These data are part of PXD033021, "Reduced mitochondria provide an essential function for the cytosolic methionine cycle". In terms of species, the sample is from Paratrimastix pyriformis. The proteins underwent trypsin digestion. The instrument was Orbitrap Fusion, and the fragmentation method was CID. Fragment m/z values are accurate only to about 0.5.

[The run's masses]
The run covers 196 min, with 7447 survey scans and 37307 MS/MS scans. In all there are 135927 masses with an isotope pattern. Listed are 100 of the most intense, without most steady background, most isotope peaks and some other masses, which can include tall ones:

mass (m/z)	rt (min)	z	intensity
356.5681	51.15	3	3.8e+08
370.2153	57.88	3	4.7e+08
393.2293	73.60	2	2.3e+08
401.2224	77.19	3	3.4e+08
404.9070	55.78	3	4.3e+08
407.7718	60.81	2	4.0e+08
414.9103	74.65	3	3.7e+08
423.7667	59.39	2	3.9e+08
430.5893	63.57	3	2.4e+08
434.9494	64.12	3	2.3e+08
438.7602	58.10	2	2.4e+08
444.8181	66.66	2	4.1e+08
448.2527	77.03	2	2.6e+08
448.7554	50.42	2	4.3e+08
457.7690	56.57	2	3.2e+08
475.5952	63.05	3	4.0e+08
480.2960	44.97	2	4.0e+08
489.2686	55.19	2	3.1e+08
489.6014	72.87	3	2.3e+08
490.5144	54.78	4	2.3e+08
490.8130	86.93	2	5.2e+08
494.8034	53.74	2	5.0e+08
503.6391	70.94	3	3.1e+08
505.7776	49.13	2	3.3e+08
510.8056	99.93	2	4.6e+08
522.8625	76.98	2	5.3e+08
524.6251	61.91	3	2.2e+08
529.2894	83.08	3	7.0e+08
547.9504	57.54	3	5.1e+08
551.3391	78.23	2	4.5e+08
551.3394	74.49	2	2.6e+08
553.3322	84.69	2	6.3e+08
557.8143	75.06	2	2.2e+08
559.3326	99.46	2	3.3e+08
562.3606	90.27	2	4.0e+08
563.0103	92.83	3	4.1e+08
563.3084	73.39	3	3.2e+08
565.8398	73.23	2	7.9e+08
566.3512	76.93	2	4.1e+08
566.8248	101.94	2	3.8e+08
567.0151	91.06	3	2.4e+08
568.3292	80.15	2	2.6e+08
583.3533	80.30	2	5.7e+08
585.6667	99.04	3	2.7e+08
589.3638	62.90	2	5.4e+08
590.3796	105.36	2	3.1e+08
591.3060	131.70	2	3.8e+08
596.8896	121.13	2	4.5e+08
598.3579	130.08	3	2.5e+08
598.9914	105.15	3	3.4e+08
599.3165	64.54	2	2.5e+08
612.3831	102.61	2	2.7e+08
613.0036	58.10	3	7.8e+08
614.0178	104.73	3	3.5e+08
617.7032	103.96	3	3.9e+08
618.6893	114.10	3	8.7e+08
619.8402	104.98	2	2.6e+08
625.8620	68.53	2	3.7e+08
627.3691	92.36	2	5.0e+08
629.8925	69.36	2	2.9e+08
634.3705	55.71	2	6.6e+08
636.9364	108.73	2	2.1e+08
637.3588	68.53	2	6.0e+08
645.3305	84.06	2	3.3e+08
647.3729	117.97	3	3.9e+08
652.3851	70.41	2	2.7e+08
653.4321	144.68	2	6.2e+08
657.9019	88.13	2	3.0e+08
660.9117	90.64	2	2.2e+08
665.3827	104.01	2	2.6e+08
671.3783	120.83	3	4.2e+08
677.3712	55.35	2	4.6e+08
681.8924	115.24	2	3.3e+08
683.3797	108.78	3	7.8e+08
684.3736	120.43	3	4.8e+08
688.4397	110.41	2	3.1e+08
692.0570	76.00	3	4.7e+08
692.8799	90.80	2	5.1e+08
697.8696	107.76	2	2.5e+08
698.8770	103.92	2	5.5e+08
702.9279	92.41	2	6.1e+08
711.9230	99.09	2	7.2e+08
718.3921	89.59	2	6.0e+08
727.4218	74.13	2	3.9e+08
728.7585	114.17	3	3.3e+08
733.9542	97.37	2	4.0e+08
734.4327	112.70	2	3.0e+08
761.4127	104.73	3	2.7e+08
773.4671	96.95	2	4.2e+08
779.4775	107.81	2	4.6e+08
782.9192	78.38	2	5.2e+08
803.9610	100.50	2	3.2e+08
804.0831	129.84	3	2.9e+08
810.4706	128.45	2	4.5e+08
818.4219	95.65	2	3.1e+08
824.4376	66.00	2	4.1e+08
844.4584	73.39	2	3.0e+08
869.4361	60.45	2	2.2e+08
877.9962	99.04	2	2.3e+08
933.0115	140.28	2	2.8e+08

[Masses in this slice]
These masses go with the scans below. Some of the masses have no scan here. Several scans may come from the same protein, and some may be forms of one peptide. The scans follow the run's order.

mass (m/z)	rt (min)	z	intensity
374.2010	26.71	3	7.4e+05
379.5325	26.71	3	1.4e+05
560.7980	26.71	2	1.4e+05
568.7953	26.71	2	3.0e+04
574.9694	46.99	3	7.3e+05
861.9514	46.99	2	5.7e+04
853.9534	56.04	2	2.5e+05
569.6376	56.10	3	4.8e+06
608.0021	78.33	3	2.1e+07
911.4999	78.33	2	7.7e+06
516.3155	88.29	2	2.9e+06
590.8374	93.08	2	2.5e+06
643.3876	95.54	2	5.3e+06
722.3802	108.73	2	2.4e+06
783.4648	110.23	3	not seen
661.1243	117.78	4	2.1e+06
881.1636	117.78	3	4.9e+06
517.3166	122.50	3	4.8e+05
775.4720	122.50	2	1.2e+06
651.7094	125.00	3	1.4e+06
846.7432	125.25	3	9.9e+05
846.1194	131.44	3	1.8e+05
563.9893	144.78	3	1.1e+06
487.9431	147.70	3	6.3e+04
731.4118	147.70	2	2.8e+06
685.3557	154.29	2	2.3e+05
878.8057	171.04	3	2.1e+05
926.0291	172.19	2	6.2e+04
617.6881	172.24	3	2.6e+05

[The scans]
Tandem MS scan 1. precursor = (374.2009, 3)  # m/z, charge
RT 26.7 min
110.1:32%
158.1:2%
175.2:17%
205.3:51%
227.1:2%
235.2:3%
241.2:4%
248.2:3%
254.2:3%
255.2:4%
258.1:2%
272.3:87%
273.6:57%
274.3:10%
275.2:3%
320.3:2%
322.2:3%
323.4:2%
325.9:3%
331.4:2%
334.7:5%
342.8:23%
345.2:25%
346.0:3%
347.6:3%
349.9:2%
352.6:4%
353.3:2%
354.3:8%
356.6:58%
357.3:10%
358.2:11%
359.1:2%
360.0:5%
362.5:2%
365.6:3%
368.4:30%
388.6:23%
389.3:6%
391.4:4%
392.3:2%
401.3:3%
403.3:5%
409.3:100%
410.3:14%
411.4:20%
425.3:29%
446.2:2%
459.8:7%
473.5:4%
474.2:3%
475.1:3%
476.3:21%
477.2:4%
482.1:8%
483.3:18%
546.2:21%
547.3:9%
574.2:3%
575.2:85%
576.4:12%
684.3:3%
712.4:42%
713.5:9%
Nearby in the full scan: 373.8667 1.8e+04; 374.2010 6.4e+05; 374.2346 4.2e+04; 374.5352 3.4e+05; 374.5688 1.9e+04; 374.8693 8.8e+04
Peak annotations: imm H (110.1) | y1-NH3 (158.1) | y1 (175.2) | y3(2+) (205.3) | y2 (272.3) | y4(2+) (273.6) | b1 (345.2) | b4(2+) (356.6) | p-H2O(3+) (368.4) | y6(2+) (388.6) | y3 (409.3) | y3 13C (410.3) | b5(2+) (425.3) | b2 (476.3) | b2 13C (477.2) | y4 (546.2) | b3 (575.2) | b3 13C (576.4) | b4 (712.4) | b4 13C (713.5)
Proposed peptide: [+229.1629]-DMVHHPR (0.99)
Source protein: Mitogen-activated protein kinase (PAPYR_8005, A0ABQ8UBN5)

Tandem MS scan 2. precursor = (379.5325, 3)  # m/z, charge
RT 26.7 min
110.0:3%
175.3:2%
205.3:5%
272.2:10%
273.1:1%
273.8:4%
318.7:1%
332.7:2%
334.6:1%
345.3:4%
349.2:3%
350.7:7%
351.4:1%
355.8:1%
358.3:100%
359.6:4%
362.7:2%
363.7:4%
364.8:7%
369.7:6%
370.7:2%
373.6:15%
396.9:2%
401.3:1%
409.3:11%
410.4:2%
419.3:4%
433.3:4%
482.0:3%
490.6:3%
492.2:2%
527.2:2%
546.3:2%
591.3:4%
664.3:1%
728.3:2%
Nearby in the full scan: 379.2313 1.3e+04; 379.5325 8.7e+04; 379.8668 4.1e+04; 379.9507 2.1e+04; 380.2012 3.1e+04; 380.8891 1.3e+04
Against scan 1, the neutral mass is about 15.99 Da heavier. Recurring here: scan 1's b1, y1, y2, y3, y3(2+), y4 and y4(2+). Moved by the same mass, divided by the ion's charge: that scan's b3 to 591.3, b4(2+) to 364.8, b5(2+) to 433.3, y6(2+) to 396.9.
Peak annotations: imm H (110.0) | y1 (175.3) | y3(2+) (205.3) | y2 (272.2) | y4(2+) (273.8) | b1 (345.3) | b4(2+) (364.8) | p-H2O(3+) (373.6) | y6(2+) (396.9) | y3 (409.3) | y3 13C (410.4) | b5(2+) (433.3) | b6(2+) (482.0) | y4 (546.3) | b3 (591.3)
Proposed peptide: [+229.1629]-DM[+15.9949]VHHPR (0.99)
Source protein: Mitogen-activated protein kinase (PAPYR_8005, A0ABQ8UBN5)

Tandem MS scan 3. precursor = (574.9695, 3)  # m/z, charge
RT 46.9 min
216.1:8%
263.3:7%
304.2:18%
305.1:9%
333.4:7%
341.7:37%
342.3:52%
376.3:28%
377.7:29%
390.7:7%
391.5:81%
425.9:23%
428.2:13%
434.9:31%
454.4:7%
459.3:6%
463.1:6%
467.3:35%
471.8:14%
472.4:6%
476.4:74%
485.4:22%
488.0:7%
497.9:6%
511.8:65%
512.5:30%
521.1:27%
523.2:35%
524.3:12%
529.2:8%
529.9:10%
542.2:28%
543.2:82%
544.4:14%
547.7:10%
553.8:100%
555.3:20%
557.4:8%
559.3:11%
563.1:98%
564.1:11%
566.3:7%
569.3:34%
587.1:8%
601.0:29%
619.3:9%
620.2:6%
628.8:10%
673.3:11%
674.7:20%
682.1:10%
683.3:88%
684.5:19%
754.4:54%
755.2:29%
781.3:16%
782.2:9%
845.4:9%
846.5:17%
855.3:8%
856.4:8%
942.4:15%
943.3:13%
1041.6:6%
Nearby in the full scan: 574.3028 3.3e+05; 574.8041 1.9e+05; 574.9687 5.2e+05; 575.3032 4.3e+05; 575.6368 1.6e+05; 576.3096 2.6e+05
Peak annotations: b4(2+) (341.7) | y1 (376.3) | b5(2+) (391.5) | b6-H2O(2+) (425.9) | y5(2+) (428.2) | b6(2+) (434.9) | y6(2+) (471.8) | b7-H2O(2+) (476.4) | b7(2+) (485.4) | b8(2+) (521.1) | y2 (523.2) | y2 13C (524.3) | p-H2O(3+) (569.3) | b9(2+) (601.0) | b10(2+) (674.7) | y3 (683.3) | y3 13C (684.5) | y4 (754.4) | y4 13C (755.2) | b5 (781.3) | b5 13C (782.2) | y5 (855.3) | y6 (942.4) | y7 (1041.6)
Proposed peptide: [+229.1629]-VSHEVSTAC[+57.0215]M[+15.9949]K[+229.1629] (0.99)
Source protein: arginine--tRNA ligase (PAPYR_3916, A0ABQ8UKX4)

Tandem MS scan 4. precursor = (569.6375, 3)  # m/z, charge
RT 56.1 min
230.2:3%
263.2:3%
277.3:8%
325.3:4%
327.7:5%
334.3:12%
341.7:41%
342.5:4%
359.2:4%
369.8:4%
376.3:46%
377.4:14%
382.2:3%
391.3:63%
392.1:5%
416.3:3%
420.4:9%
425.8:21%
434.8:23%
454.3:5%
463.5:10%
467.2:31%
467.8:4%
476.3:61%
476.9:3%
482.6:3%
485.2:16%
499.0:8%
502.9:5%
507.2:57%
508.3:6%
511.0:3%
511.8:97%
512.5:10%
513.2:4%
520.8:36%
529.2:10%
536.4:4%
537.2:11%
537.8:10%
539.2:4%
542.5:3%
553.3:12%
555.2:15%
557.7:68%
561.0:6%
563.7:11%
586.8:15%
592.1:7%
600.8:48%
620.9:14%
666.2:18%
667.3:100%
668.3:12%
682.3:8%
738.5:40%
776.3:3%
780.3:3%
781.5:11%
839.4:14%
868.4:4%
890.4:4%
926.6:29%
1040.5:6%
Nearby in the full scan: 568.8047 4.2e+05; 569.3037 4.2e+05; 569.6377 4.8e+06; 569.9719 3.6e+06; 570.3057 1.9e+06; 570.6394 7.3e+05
Relative to scan 3, this peptide measures about 16.00 Da lighter. Recurring here: that scan's b4(2+), b5, b5(2+), b6(2+), b7(2+), b8(2+), b9(2+) and y1. Moved by the same mass, divided by the ion's charge: that scan's b10(2+) to 666.2, y2 to 507.2, y3 to 667.3, y4 to 738.5, y5 to 839.4.
Peak annotations: b3(2+) (277.3) | y3(2+) (334.3) | b4(2+) (341.7) | y1-NH3 (359.2) | y4(2+) (369.8) | y1 (376.3) | y1 13C (377.4) | b5(2+) (391.3) | b2 (416.3) | y5(2+) (420.4) | b6(2+) (434.8) | b7-H2O(2+) (476.3) | b7(2+) (485.2) | y2 (507.2) | y2 13C (508.3) | b8-H2O(2+) (511.8) | y7(2+) (513.2) | b8(2+) (520.8) | b3 (553.3) | p-H2O(3+) (563.7) | b9(2+) (600.8) | b10(2+) (666.2) | y3 (667.3) | y3 13C (668.3) | b4 (682.3) | y4 (738.5) | b5 (781.5) | y5 (839.4) | b6 (868.4) | y6 (926.6) | b8 (1040.5)
Proposed peptide: [+229.1629]-VSHEVSTAC[+57.0215]MK[+229.1629] (0.99)
Source protein: arginine--tRNA ligase (PAPYR_3916, A0ABQ8UKX4)

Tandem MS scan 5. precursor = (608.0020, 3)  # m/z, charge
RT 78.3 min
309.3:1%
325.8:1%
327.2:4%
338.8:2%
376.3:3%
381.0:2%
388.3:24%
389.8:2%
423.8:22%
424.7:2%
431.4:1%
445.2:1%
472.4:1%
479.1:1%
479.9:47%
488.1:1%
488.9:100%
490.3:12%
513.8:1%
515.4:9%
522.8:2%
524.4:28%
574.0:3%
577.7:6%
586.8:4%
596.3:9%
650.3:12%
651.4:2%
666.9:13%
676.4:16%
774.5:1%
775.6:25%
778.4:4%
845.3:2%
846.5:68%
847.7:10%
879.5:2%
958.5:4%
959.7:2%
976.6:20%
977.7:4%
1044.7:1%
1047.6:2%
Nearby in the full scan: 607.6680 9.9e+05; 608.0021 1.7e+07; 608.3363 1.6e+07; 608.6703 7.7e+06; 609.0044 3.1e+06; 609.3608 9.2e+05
Peak annotations: y1 (376.3) | b5(2+) (388.3) | b6(2+) (423.8) | y6-H2O(2+) (479.9) | y6(2+) (488.9) | y2 (490.3) | y7-H2O(2+) (515.4) | y7(2+) (524.4) | y8(2+) (574.0) | b9(2+) (586.8) | y3 (650.3) | y3 13C (651.4) | b10(2+) (666.9) | b4 (676.4) | b5 (775.6) | y4 (778.4) | b6 (846.5) | y6-H2O (958.5) | y6-H2O 13C (959.7) | y6 (976.6) | y6 13C (977.7) | b8 (1044.7) | y7 (1047.6)
Proposed peptide: [+229.1629]-SPYVVAPTQC[+57.0215]NK[+229.1629] (0.99)
Source protein: arginine--tRNA ligase (PAPYR_3916, A0ABQ8UKX4)

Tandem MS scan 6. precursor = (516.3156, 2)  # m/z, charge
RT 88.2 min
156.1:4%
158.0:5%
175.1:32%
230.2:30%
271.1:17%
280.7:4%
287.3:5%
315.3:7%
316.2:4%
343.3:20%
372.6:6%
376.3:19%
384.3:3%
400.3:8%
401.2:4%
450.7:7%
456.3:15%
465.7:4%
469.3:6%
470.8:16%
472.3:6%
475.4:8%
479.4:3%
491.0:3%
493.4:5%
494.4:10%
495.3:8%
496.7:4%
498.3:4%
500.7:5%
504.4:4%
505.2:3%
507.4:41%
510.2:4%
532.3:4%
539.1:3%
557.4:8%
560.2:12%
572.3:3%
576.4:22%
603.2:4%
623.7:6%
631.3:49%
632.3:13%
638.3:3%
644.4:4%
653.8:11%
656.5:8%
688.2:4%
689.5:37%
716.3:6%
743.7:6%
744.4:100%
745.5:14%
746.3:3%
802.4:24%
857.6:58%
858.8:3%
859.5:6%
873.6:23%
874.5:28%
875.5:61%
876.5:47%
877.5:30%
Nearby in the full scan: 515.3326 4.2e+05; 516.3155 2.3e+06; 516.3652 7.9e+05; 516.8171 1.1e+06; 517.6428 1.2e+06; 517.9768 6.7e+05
Peak annotations: y1-NH3 (158.0) | y1 (175.1) | y2-NH3 (271.1) | b1 (287.3) | y3-NH3 (384.3) | b2 (400.3) | y3 (401.2) | y4 (472.3) | p-H2O(2+) (507.4) | a3 (532.3) | b3 (560.2) | b4 (631.3) | y5 (632.3) | b5 (744.4) | y6 (745.5) | y6 13C (746.3) | b6 (857.6)
Proposed peptide: [+229.1629]-GLC[+57.0215]ALIR (0.90)
Source protein: Importin subunit beta-2 (PAPYR_4614, A0ABQ8UJC2)

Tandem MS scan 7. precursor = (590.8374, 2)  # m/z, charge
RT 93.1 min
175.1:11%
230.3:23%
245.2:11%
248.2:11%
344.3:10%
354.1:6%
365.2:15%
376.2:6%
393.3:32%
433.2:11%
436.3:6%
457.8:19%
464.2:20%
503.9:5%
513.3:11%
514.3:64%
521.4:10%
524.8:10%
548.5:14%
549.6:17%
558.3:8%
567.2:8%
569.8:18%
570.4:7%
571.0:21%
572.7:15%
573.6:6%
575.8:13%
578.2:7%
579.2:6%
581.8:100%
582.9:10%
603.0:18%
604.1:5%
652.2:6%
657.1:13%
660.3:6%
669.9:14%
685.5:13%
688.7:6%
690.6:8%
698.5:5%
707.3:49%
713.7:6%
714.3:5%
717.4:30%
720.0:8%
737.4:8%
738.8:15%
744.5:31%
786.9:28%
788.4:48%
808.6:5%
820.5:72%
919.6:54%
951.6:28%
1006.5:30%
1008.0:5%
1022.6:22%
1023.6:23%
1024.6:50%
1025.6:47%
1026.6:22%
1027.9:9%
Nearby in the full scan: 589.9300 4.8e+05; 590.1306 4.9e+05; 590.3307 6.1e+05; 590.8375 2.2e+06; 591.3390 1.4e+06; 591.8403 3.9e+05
Peak annotations: y1 (175.1) | a1 (365.2) | b1 (393.3) | a2 (436.3) | b2 (464.2) | b3 (521.4) | p-H2O(2+) (581.8) | y5 (660.3) | b4 (707.3) | y6 (717.4) | y7 (788.4) | b5 (820.5) | b6 (919.6) | b7 (1006.5)
Proposed peptide: [+229.1629]-YAGWIVSR (0.99)
Source protein: Importin subunit beta-2 (PAPYR_4614, A0ABQ8UJC2)

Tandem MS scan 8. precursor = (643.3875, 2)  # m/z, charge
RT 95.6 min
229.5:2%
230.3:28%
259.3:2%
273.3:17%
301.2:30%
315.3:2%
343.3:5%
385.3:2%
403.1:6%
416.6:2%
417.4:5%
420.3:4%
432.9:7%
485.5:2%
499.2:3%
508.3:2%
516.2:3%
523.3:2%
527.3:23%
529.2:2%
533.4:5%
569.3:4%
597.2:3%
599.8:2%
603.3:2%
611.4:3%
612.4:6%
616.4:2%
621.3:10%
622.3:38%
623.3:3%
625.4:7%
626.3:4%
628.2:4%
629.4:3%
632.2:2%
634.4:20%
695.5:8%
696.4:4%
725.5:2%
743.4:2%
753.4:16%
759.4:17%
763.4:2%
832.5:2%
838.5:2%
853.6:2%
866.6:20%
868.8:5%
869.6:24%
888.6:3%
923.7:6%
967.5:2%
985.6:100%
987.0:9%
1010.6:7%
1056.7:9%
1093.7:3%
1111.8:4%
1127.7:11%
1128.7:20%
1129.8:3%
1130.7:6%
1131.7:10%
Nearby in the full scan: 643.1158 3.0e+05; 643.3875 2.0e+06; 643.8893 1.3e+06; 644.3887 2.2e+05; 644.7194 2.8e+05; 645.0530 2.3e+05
Peak annotations: a1 (273.3) | b1 (301.2) | y4-NH3 (403.1) | y4 (420.3) | a3 (499.2) | y5-NH3 (516.2) | b3 (527.3) | y5 (533.4) | a4 (612.4) | b4-H2O (622.3) | b4-H2O 13C (623.3) | p-H2O(2+) (634.4) | a5 (725.5) | b5 (753.4) | y7 (759.4) | b6 (866.6) | y8 (888.6) | b7 (923.7) | y9 (985.6) | b8 (1010.6) | b9-H2O (1093.7) | b9 (1111.8)
Proposed peptide: [+229.1629]-APEILLGSTR (0.99)
Source protein: Mitogen-activated protein kinase (PAPYR_8005, A0ABQ8UBN5)

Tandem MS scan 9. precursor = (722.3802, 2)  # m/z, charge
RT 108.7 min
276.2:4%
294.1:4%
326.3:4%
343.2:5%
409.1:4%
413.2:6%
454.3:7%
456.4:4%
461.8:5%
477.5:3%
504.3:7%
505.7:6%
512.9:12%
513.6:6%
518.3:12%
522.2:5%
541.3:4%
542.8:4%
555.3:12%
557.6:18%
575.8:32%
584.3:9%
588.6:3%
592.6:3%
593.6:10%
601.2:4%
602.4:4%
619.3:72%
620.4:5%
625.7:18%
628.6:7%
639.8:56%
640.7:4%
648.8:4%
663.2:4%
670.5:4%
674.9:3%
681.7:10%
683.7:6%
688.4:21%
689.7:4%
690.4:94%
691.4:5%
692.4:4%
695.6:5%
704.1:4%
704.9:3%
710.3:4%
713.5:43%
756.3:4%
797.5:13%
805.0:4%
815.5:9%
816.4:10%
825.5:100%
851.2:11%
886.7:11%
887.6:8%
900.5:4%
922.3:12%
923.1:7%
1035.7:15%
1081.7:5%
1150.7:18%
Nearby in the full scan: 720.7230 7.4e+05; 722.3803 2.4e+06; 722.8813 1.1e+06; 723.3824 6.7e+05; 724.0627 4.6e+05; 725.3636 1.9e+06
Peak annotations: y2-H2O (276.2) | y2 (294.1) | b1 (343.2) | y3 (409.1) | b2 (456.4) | y4-H2O (504.3) | y4 (522.2) | b3 (557.6) | b8(2+) (575.8) | y5 (619.3) | y5 13C (620.4) | b9(2+) (639.8) | b4-H2O (670.5) | b4 (688.4) | p-H2O(2+) (713.5) | y6 (756.3) | a5 (797.5) | b5 (825.5) | b7 (1035.7) | b8 (1150.7)
Proposed peptide: [+229.1629]-LLTMHPLDQM[+15.9949] (0.99)
Source protein: arginine--tRNA ligase (PAPYR_3916, A0ABQ8UKX4)

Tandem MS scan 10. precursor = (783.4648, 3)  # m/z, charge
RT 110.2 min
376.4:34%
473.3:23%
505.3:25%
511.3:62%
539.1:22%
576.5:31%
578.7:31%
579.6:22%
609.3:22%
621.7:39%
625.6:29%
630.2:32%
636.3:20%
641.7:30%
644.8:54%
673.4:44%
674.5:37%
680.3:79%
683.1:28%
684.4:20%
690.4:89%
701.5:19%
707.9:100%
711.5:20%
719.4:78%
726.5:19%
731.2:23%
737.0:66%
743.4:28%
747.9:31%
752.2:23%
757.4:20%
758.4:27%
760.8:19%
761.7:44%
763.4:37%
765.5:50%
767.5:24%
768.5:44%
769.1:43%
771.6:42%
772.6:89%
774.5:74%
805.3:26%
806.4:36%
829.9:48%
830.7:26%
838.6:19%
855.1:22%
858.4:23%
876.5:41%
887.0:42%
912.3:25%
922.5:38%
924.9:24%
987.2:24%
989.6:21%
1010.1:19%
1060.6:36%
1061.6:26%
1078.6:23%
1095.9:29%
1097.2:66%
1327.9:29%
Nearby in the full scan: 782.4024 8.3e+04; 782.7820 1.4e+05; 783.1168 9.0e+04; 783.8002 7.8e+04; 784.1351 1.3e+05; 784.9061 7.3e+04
Peak annotations: y1 (376.4) | y2 (505.3) | b5(2+) (511.3) | y3 (576.5) | b8(2+) (644.8) | b9(2+) (680.3) | y4 (690.4) | b10(2+) (737.0) | b11(2+) (772.6) | y5 (805.3) | b12(2+) (829.9) | y6-H2O (858.4) | y6 (876.5) | b13(2+) (887.0) | b14(2+) (922.5) | b15(2+) (987.2) | y7 (989.6) | y8 (1060.6) | y8 13C (1061.6) | y11 (1327.9)
Proposed peptide: [+229.1629]-SFSLK[+229.1629]PVAAIADNAEK[+229.1629] (0.99)
Source protein: arginine--tRNA ligase (PAPYR_3916, A0ABQ8UKX4)

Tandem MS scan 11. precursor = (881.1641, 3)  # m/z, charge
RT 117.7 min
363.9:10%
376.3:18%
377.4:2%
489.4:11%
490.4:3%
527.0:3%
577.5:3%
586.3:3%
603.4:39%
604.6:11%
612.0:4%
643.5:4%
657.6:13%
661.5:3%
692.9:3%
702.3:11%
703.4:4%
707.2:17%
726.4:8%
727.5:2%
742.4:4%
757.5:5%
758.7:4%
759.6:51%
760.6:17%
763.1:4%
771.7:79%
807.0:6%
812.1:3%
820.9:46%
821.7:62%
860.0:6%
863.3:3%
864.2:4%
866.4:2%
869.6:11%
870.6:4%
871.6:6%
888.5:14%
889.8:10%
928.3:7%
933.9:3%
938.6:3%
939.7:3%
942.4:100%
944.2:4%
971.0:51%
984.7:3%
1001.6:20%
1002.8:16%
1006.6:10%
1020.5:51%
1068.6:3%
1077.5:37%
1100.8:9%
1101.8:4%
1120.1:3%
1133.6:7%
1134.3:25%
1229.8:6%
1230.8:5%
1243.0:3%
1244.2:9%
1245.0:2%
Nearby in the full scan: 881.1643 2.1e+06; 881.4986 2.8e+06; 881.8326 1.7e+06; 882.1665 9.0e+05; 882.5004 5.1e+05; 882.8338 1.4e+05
Peak annotations: b4(2+) (363.9) | y1 (376.3) | y1 13C (377.4) | y2 (489.4) | y2 13C (490.4) | y3 (603.4) | y3 13C (604.6) | b9(2+) (657.6) | b10(2+) (707.2) | b4 (726.4) | b4 13C (727.5) | y5-NH3 (742.4) | y5 (759.6) | y5 13C (760.6) | b11(2+) (771.7) | b12(2+) (820.9) | y6-NH3 (871.6) | y6 (888.5) | b6 (938.6) | b14(2+) (942.4) | b15(2+) (971.0) | y7-NH3 (984.7) | y7 (1001.6) | y7 13C (1002.8) | b16(2+) (1020.5) | b17(2+) (1077.5) | y8 (1100.8) | y8 13C (1101.8) | b18(2+) (1133.6) | y9 (1229.8) | y9 13C (1230.8)
Proposed peptide: [+229.1629]-RQPDLVNTC[+57.0215]VEVLEGVNIK[+229.1629] (0.99)
Source protein: arginine--tRNA ligase (PAPYR_3916, A0ABQ8UKX4)

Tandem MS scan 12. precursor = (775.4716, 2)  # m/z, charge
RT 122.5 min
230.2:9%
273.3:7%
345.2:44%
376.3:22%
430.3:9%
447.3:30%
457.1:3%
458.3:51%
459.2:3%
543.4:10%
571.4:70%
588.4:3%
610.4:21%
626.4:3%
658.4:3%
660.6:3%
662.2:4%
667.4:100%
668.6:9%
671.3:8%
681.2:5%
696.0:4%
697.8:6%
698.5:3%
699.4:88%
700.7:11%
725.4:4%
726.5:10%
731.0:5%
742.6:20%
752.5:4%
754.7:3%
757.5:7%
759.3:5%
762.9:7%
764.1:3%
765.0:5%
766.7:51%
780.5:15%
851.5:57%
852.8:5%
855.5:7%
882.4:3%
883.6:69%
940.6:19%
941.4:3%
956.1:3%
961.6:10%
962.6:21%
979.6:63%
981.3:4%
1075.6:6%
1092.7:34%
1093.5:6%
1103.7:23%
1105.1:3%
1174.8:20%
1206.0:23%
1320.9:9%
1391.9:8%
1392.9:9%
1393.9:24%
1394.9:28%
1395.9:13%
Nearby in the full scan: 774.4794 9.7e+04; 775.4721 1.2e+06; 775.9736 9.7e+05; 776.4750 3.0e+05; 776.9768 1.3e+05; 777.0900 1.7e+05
Peak annotations: b1 (345.2) | y1 (376.3) | a2 or y2-NH3 (430.3) | y2 (447.3) | b2 (458.3) | b2 13C (459.2) | a3 (543.4) | b3 (571.4) | y3 (610.4) | y4 (667.4) | y4 13C (668.6) | b4 (699.4) | b5-H2O (752.5) | p-H2O(2+) (766.7) | y5 (780.5) | y6 (851.5) | a6 (855.5) | b6 (883.6) | b7 (940.6) | y7-H2O (961.6) | y7-NH3 (962.6) | y7 (979.6) | y8 (1092.7) | y8 13C (1093.5) | b8 (1103.7) | b9 (1174.8)
Proposed peptide: [+229.1629]-DLIQALGYAK[+229.1629] (0.99)
Source protein: Protein kinase domain-containing protein (PAPYR_478, A0ABQ8UTN7)

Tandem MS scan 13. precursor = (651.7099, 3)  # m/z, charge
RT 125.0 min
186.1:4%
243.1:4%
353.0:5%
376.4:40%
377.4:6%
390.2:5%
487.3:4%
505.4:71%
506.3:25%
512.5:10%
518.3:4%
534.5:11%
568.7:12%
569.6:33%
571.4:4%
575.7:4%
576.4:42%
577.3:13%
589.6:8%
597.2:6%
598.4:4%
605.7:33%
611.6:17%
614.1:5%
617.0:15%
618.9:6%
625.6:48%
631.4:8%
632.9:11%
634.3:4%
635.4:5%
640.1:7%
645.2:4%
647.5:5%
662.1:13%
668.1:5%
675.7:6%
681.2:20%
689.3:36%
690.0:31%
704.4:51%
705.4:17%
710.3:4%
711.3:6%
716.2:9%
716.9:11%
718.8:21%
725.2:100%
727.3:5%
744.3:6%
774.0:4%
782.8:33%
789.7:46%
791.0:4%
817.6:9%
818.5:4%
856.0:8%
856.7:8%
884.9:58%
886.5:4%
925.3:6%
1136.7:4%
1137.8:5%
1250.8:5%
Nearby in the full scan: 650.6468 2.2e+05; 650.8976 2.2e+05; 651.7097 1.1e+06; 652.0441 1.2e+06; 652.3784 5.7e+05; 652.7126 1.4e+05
Peak annotations: b2 (186.1) | b3 (243.1) | y1 (376.4) | y1 13C (377.4) | b4 (390.2) | y2-H2O (487.3) | y2 (505.4) | y2 13C (506.3) | b10(2+) (512.5) | b5 (518.3) | y8(2+) (534.5) | b11(2+) (568.7) | y3 (576.4) | y3 13C (577.3) | y10(2+) (605.7) | b12(2+) (625.6) | b6 (631.4) | y4 (647.5) | y11(2+) (662.1) | b14-NH3(2+) (681.2) | b14(2+) (689.3) | y5 (704.4) | y5 13C (705.4) | y12(2+) (718.8) | b15(2+) (725.2) | b7-NH3 (727.3) | b7 (744.3) | y13(2+) (782.8) | b16(2+) (789.7) | y6 (817.6) | y6 13C (818.5) | y14(2+) (856.0) | y15(2+) (884.9) | b9 (886.5) | b11 (1136.7)
Proposed peptide: NAGFQLLAAHILGAAEK[+229.1629] (0.99)
Source protein: arginine--tRNA ligase (PAPYR_3916, A0ABQ8UKX4)

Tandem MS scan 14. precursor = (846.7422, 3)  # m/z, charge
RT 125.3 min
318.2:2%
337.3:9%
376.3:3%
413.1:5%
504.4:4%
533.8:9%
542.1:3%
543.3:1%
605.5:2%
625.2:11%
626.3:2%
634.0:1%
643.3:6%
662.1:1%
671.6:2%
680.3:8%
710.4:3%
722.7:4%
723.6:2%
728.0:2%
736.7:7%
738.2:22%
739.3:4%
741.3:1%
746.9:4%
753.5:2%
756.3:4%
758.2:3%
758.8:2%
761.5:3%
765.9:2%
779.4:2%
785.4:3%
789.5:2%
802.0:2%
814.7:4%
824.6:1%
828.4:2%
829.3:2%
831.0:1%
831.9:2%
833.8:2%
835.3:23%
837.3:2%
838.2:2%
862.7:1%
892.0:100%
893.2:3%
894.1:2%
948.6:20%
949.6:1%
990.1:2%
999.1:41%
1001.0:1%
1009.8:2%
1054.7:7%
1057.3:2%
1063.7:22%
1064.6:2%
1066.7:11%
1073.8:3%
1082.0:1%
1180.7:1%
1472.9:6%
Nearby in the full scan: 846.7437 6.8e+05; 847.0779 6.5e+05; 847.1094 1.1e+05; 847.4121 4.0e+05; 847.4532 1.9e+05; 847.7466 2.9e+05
Peak annotations: -
Proposed peptide: no confident match

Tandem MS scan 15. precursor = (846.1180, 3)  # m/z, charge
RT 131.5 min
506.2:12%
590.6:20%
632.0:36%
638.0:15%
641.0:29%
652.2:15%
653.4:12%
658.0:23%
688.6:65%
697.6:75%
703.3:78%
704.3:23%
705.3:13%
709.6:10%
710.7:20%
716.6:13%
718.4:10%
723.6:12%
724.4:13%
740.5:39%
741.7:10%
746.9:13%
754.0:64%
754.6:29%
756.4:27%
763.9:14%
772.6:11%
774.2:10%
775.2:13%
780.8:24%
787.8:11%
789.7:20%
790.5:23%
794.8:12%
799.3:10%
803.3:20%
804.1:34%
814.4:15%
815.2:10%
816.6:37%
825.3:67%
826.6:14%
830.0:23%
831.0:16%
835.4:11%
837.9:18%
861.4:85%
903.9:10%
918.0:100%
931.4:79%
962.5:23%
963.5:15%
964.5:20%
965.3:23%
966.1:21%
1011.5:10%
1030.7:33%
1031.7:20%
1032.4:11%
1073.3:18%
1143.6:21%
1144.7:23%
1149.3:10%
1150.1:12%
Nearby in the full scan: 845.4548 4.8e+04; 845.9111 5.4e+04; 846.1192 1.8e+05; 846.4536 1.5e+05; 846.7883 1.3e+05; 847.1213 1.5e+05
Peak annotations: b9(2+) (590.6) | b10-H2O(2+) (632.0) | b10(2+) (641.0) | b11-H2O(2+) (688.6) | b11(2+) (697.6) | y6 (703.3) | y6 13C (704.3) | b12(2+) (754.0) | y7 (816.6) | b14(2+) (861.4) | b15(2+) (918.0) | y8 (931.4) | y9 (1030.7) | y9 13C (1031.7) | b18(2+) (1073.3) | y10 (1143.6)
Proposed peptide: [+229.1629]-GHTQLANIDTLIVDLPDVGC[+57.0215]R (0.99)
Source protein: SSS sodium solute transporter (PAPYR_6955, A0ABQ8UI54)

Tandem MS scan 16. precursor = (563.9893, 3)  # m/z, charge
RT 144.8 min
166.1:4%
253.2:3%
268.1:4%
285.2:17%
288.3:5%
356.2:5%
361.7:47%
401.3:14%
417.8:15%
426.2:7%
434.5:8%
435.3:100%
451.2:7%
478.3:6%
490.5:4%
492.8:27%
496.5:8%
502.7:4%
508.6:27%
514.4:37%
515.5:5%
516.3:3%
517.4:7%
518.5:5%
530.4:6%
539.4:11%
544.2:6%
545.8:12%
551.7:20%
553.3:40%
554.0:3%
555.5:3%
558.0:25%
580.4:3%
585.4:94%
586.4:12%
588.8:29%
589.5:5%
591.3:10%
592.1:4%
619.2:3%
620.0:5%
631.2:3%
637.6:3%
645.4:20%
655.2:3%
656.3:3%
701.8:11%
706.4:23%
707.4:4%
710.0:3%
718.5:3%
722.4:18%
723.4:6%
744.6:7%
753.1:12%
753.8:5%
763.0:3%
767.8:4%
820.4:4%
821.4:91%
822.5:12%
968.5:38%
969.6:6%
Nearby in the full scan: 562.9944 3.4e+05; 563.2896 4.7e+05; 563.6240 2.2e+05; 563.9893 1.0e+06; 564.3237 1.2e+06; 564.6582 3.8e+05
Peak annotations: y2 (288.3) | y6(2+) (361.7) | y3 (401.3) | y7(2+) (435.3) | b2 (478.3) | y8(2+) (492.8) | y4 (514.4) | y4 13C (515.5) | b7(2+) (553.3) | p-H2O(3+) (558.0) | y5 (585.4) | y5 13C (586.4) | b8(2+) (588.8) | b3 (591.3) | b9(2+) (645.4) | b10(2+) (701.8) | b4 (706.4) | b4 13C (707.4) | y6 (722.4) | y6 13C (723.4) | b5 (821.4) | b5 13C (822.5) | b6 (968.5) | b6 13C (969.6)
Proposed peptide: [+229.1629]-TFLDDFHALLLR (0.99)
Source protein: Protein kinase domain-containing protein (PAPYR_478, A0ABQ8UTN7)

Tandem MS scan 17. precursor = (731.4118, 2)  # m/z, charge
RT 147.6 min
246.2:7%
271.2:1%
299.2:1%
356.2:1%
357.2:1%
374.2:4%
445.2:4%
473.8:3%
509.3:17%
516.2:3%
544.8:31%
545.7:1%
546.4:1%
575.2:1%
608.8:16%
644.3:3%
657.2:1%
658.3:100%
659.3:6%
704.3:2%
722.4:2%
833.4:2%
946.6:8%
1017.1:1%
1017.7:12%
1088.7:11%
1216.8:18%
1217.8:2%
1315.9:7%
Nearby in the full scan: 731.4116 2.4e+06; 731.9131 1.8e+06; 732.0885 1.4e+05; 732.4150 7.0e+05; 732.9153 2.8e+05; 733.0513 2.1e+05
Peak annotations: y2 (246.2) | y3-H2O (356.2) | y3 (374.2) | y4 (445.2) | y5 (516.2) | b5 (833.4) | b6 (946.6) | b7 (1017.7) | b8 (1088.7) | b9 (1216.8) | b9 13C (1217.8) | b10 (1315.9)
Proposed peptide: [+229.1629]-VFVEELAAQVQ (0.99)
Source protein: arginine--tRNA ligase (PAPYR_3916, A0ABQ8UKX4)

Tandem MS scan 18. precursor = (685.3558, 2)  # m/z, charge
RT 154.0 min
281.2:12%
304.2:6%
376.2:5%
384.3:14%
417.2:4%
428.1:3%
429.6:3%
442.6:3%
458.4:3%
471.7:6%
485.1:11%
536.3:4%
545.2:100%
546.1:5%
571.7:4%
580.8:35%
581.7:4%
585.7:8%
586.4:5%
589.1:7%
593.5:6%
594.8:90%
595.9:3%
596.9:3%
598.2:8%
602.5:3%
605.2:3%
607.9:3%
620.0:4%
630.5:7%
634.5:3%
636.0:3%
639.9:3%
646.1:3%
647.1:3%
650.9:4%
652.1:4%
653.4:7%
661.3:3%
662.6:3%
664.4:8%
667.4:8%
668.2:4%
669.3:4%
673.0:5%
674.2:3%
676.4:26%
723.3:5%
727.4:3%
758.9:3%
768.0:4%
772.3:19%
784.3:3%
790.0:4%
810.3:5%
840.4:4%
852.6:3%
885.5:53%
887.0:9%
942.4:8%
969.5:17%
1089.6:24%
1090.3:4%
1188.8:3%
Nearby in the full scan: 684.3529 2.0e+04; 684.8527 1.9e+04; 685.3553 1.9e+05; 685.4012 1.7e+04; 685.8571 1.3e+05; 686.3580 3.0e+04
Peak annotations: y2 (281.2) | y3 (428.1) | y4 (485.1) | b3 (586.4) | y5 (598.2) | p-H2O(2+) (676.4) | b4 (772.3) | y6 (784.3) | b5 (885.5) | b6 (942.4) | b7 (1089.6) | b8 (1188.8)
Proposed peptide: [+229.1629]-IDQWIGM[+15.9949]VY (0.99)
Source protein: arginine--tRNA ligase (PAPYR_3916, A0ABQ8UKX4)

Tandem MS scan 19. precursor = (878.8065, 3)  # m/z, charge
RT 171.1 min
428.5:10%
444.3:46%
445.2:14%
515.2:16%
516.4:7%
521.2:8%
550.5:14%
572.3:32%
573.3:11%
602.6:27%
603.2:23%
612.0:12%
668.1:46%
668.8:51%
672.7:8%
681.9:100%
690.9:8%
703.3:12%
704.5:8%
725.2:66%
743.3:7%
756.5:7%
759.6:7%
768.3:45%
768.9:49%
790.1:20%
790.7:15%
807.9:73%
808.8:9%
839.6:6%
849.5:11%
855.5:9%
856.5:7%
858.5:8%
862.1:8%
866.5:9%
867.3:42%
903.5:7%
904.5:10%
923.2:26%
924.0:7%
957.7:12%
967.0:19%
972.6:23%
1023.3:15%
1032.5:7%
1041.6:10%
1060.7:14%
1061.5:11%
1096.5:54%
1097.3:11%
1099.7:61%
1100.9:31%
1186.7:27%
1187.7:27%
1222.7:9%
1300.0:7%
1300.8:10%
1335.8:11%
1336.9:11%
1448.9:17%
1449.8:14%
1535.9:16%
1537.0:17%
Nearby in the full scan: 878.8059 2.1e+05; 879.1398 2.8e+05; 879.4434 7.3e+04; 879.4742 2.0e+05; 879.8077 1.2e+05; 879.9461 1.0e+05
Peak annotations: y4 (444.3) | y4 13C (445.2) | y5 (515.2) | y11(2+) (550.5) | y6 (572.3) | y6 13C (573.3) | b9(2+) (612.0) | y7 (703.3) | b11(2+) (725.2) | b5-H2O (756.5) | b12-H2O(2+) (759.6) | b12(2+) (768.3) | b13-H2O(2+) (807.9) | b6-H2O (855.5) | b14(2+) (866.5) | y9 (903.5) | b15(2+) (923.2) | b16-H2O(2+) (957.7) | b16(2+) (967.0) | b7 (972.6) | b17-H2O(2+) (1023.3) | b17(2+) (1032.5) | b8-H2O (1041.6) | b18(2+) (1060.7) | b19(2+) (1096.5) | y11 (1099.7) | y11 13C (1100.9) | y12 (1186.7) | b9 (1222.7) | y13 (1300.0) | b10 (1335.8) | b10 13C (1336.9) | b11 (1448.9) | b11 13C (1449.8) | b12 (1535.9) | b12 13C (1537.0)
Proposed peptide: [+229.1629]-DEQATVVSYILSPVLSMGAPTAR (0.99)
Source protein: Protein kinase domain-containing protein (PAPYR_478, A0ABQ8UTN7)

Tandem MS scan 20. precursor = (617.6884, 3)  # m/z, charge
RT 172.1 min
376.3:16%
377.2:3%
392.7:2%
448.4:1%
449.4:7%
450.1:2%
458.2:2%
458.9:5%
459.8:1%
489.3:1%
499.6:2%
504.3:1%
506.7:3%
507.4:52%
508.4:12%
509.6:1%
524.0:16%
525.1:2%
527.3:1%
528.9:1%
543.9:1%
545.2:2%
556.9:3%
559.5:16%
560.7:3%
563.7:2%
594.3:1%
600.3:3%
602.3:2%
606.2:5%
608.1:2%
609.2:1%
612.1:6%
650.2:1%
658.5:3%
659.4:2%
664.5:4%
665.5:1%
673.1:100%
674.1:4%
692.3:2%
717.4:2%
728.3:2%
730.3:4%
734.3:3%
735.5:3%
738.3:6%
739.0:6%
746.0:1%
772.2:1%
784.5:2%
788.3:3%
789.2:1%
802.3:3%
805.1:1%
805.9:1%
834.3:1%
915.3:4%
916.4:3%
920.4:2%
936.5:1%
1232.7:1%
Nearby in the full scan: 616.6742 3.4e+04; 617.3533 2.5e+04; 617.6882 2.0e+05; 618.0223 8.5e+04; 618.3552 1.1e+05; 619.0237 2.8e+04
Peak annotations: y1 (376.3) | y1 13C (377.2) | b6-H2O(2+) (392.7) | b7-H2O(2+) (449.4) | b7(2+) (458.2) | y2 (507.4) | y2 13C (508.4) | b8(2+) (524.0) | b3 (545.2) | b9(2+) (559.5) | y3-H2O (602.3) | b4 (658.5) | b4 13C (659.4) | b11(2+) (673.1) | y4 (734.3) | b12(2+) (738.3) | y5-NH3 (788.3) | y5-NH3 13C (789.2) | b6 (802.3) | b7 (915.3) | b7 13C (916.4)
Proposed peptide: [+229.1629]-N[+0.9840]SILGSIMANIMK[+229.1629] (0.95)
Source protein: arginine--tRNA ligase (PAPYR_3916, A0ABQ8UKX4)

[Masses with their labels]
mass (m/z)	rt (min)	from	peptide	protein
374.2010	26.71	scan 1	[+229.1629]-DMVHHPR	Mitogen-activated protein kinase (A0ABQ8UBN5)
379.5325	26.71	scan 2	[+229.1629]-DM[+15.9949]VHHPR	Mitogen-activated protein kinase (A0ABQ8UBN5)
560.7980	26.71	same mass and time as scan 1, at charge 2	[+229.1629]-DMVHHPR	Mitogen-activated protein kinase (A0ABQ8UBN5)
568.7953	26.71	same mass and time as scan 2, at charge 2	[+229.1629]-DM[+15.9949]VHHPR	Mitogen-activated protein kinase (A0ABQ8UBN5)
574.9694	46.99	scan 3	[+229.1629]-VSHEVSTAC[+57.0215]M[+15.9949]K[+229.1629]	arginine--tRNA ligase (A0ABQ8UKX4)
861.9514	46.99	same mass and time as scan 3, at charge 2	[+229.1629]-VSHEVSTAC[+57.0215]M[+15.9949]K[+229.1629]	arginine--tRNA ligase (A0ABQ8UKX4)
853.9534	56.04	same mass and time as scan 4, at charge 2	[+229.1629]-VSHEVSTAC[+57.0215]MK[+229.1629]	arginine--tRNA ligase (A0ABQ8UKX4)
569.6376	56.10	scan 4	[+229.1629]-VSHEVSTAC[+57.0215]MK[+229.1629]	arginine--tRNA ligase (A0ABQ8UKX4)
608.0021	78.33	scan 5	[+229.1629]-SPYVVAPTQC[+57.0215]NK[+229.1629]	arginine--tRNA ligase (A0ABQ8UKX4)
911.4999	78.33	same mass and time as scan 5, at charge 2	[+229.1629]-SPYVVAPTQC[+57.0215]NK[+229.1629]	arginine--tRNA ligase (A0ABQ8UKX4)
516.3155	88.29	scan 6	[+229.1629]-GLC[+57.0215]ALIR	Importin subunit beta-2 (A0ABQ8UJC2)
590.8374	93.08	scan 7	[+229.1629]-YAGWIVSR	Importin subunit beta-2 (A0ABQ8UJC2)
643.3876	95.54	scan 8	[+229.1629]-APEILLGSTR	Mitogen-activated protein kinase (A0ABQ8UBN5)
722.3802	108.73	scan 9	[+229.1629]-LLTMHPLDQM[+15.9949]	arginine--tRNA ligase (A0ABQ8UKX4)
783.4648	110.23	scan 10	[+229.1629]-SFSLK[+229.1629]PVAAIADNAEK[+229.1629]	arginine--tRNA ligase (A0ABQ8UKX4)
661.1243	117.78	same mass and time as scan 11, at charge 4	[+229.1629]-RQPDLVNTC[+57.0215]VEVLEGVNIK[+229.1629]	arginine--tRNA ligase (A0ABQ8UKX4)
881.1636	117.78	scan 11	[+229.1629]-RQPDLVNTC[+57.0215]VEVLEGVNIK[+229.1629]	arginine--tRNA ligase (A0ABQ8UKX4)
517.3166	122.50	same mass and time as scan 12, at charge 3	[+229.1629]-DLIQALGYAK[+229.1629]	Protein kinase domain-containing protein (A0ABQ8UTN7)
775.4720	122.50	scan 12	[+229.1629]-DLIQALGYAK[+229.1629]	Protein kinase domain-containing protein (A0ABQ8UTN7)
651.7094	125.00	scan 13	NAGFQLLAAHILGAAEK[+229.1629]	arginine--tRNA ligase (A0ABQ8UKX4)
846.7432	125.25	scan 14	unknown	-
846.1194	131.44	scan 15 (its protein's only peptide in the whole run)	[+229.1629]-GHTQLANIDTLIVDLPDVGC[+57.0215]R	SSS sodium solute transporter (A0ABQ8UI54) (rests on one peptide)
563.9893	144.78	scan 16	[+229.1629]-TFLDDFHALLLR	Protein kinase domain-containing protein (A0ABQ8UTN7)
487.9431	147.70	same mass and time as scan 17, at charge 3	[+229.1629]-VFVEELAAQVQ	arginine--tRNA ligase (A0ABQ8UKX4)
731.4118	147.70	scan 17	[+229.1629]-VFVEELAAQVQ	arginine--tRNA ligase (A0ABQ8UKX4)
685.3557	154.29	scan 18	[+229.1629]-IDQWIGM[+15.9949]VY	arginine--tRNA ligase (A0ABQ8UKX4)
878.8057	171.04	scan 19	[+229.1629]-DEQATVVSYILSPVLSMGAPTAR	Protein kinase domain-containing protein (A0ABQ8UTN7)
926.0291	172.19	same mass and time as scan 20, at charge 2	[+229.1629]-N[+0.9840]SILGSIMANIMK[+229.1629]	arginine--tRNA ligase (A0ABQ8UKX4)
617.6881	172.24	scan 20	[+229.1629]-N[+0.9840]SILGSIMANIMK[+229.1629]	arginine--tRNA ligase (A0ABQ8UKX4)

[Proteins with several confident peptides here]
- Scans 1, 2 and 8: 2 peptides of Mitogen-activated protein kinase (PAPYR_8005, A0ABQ8UBN5). These scans cover residues 185-194 and 347-353 of its 550 residues.
- Scans 3, 4, 5, 9, 10, 11, 13, 17, 18 and 20: 9 peptides of arginine--tRNA ligase (PAPYR_3916, A0ABQ8UKX4). These scans cover residues 60-70, 98-114, 146-158, 197-205, 220-235, 267-285, 353-364, 548-558 and 720-729 of its 729 residues.
- Scans 6 and 7: 2 peptides of Importin subunit beta-2 (PAPYR_4614, A0ABQ8UJC2). These scans cover residues 515-522 and 883-889 of its 957 residues.
- Scans 12, 16 and 19: 3 peptides of Protein kinase domain-containing protein (PAPYR_478, A0ABQ8UTN7). These scans cover residues 4-15, 173-182 and 211-233 of its 509 residues.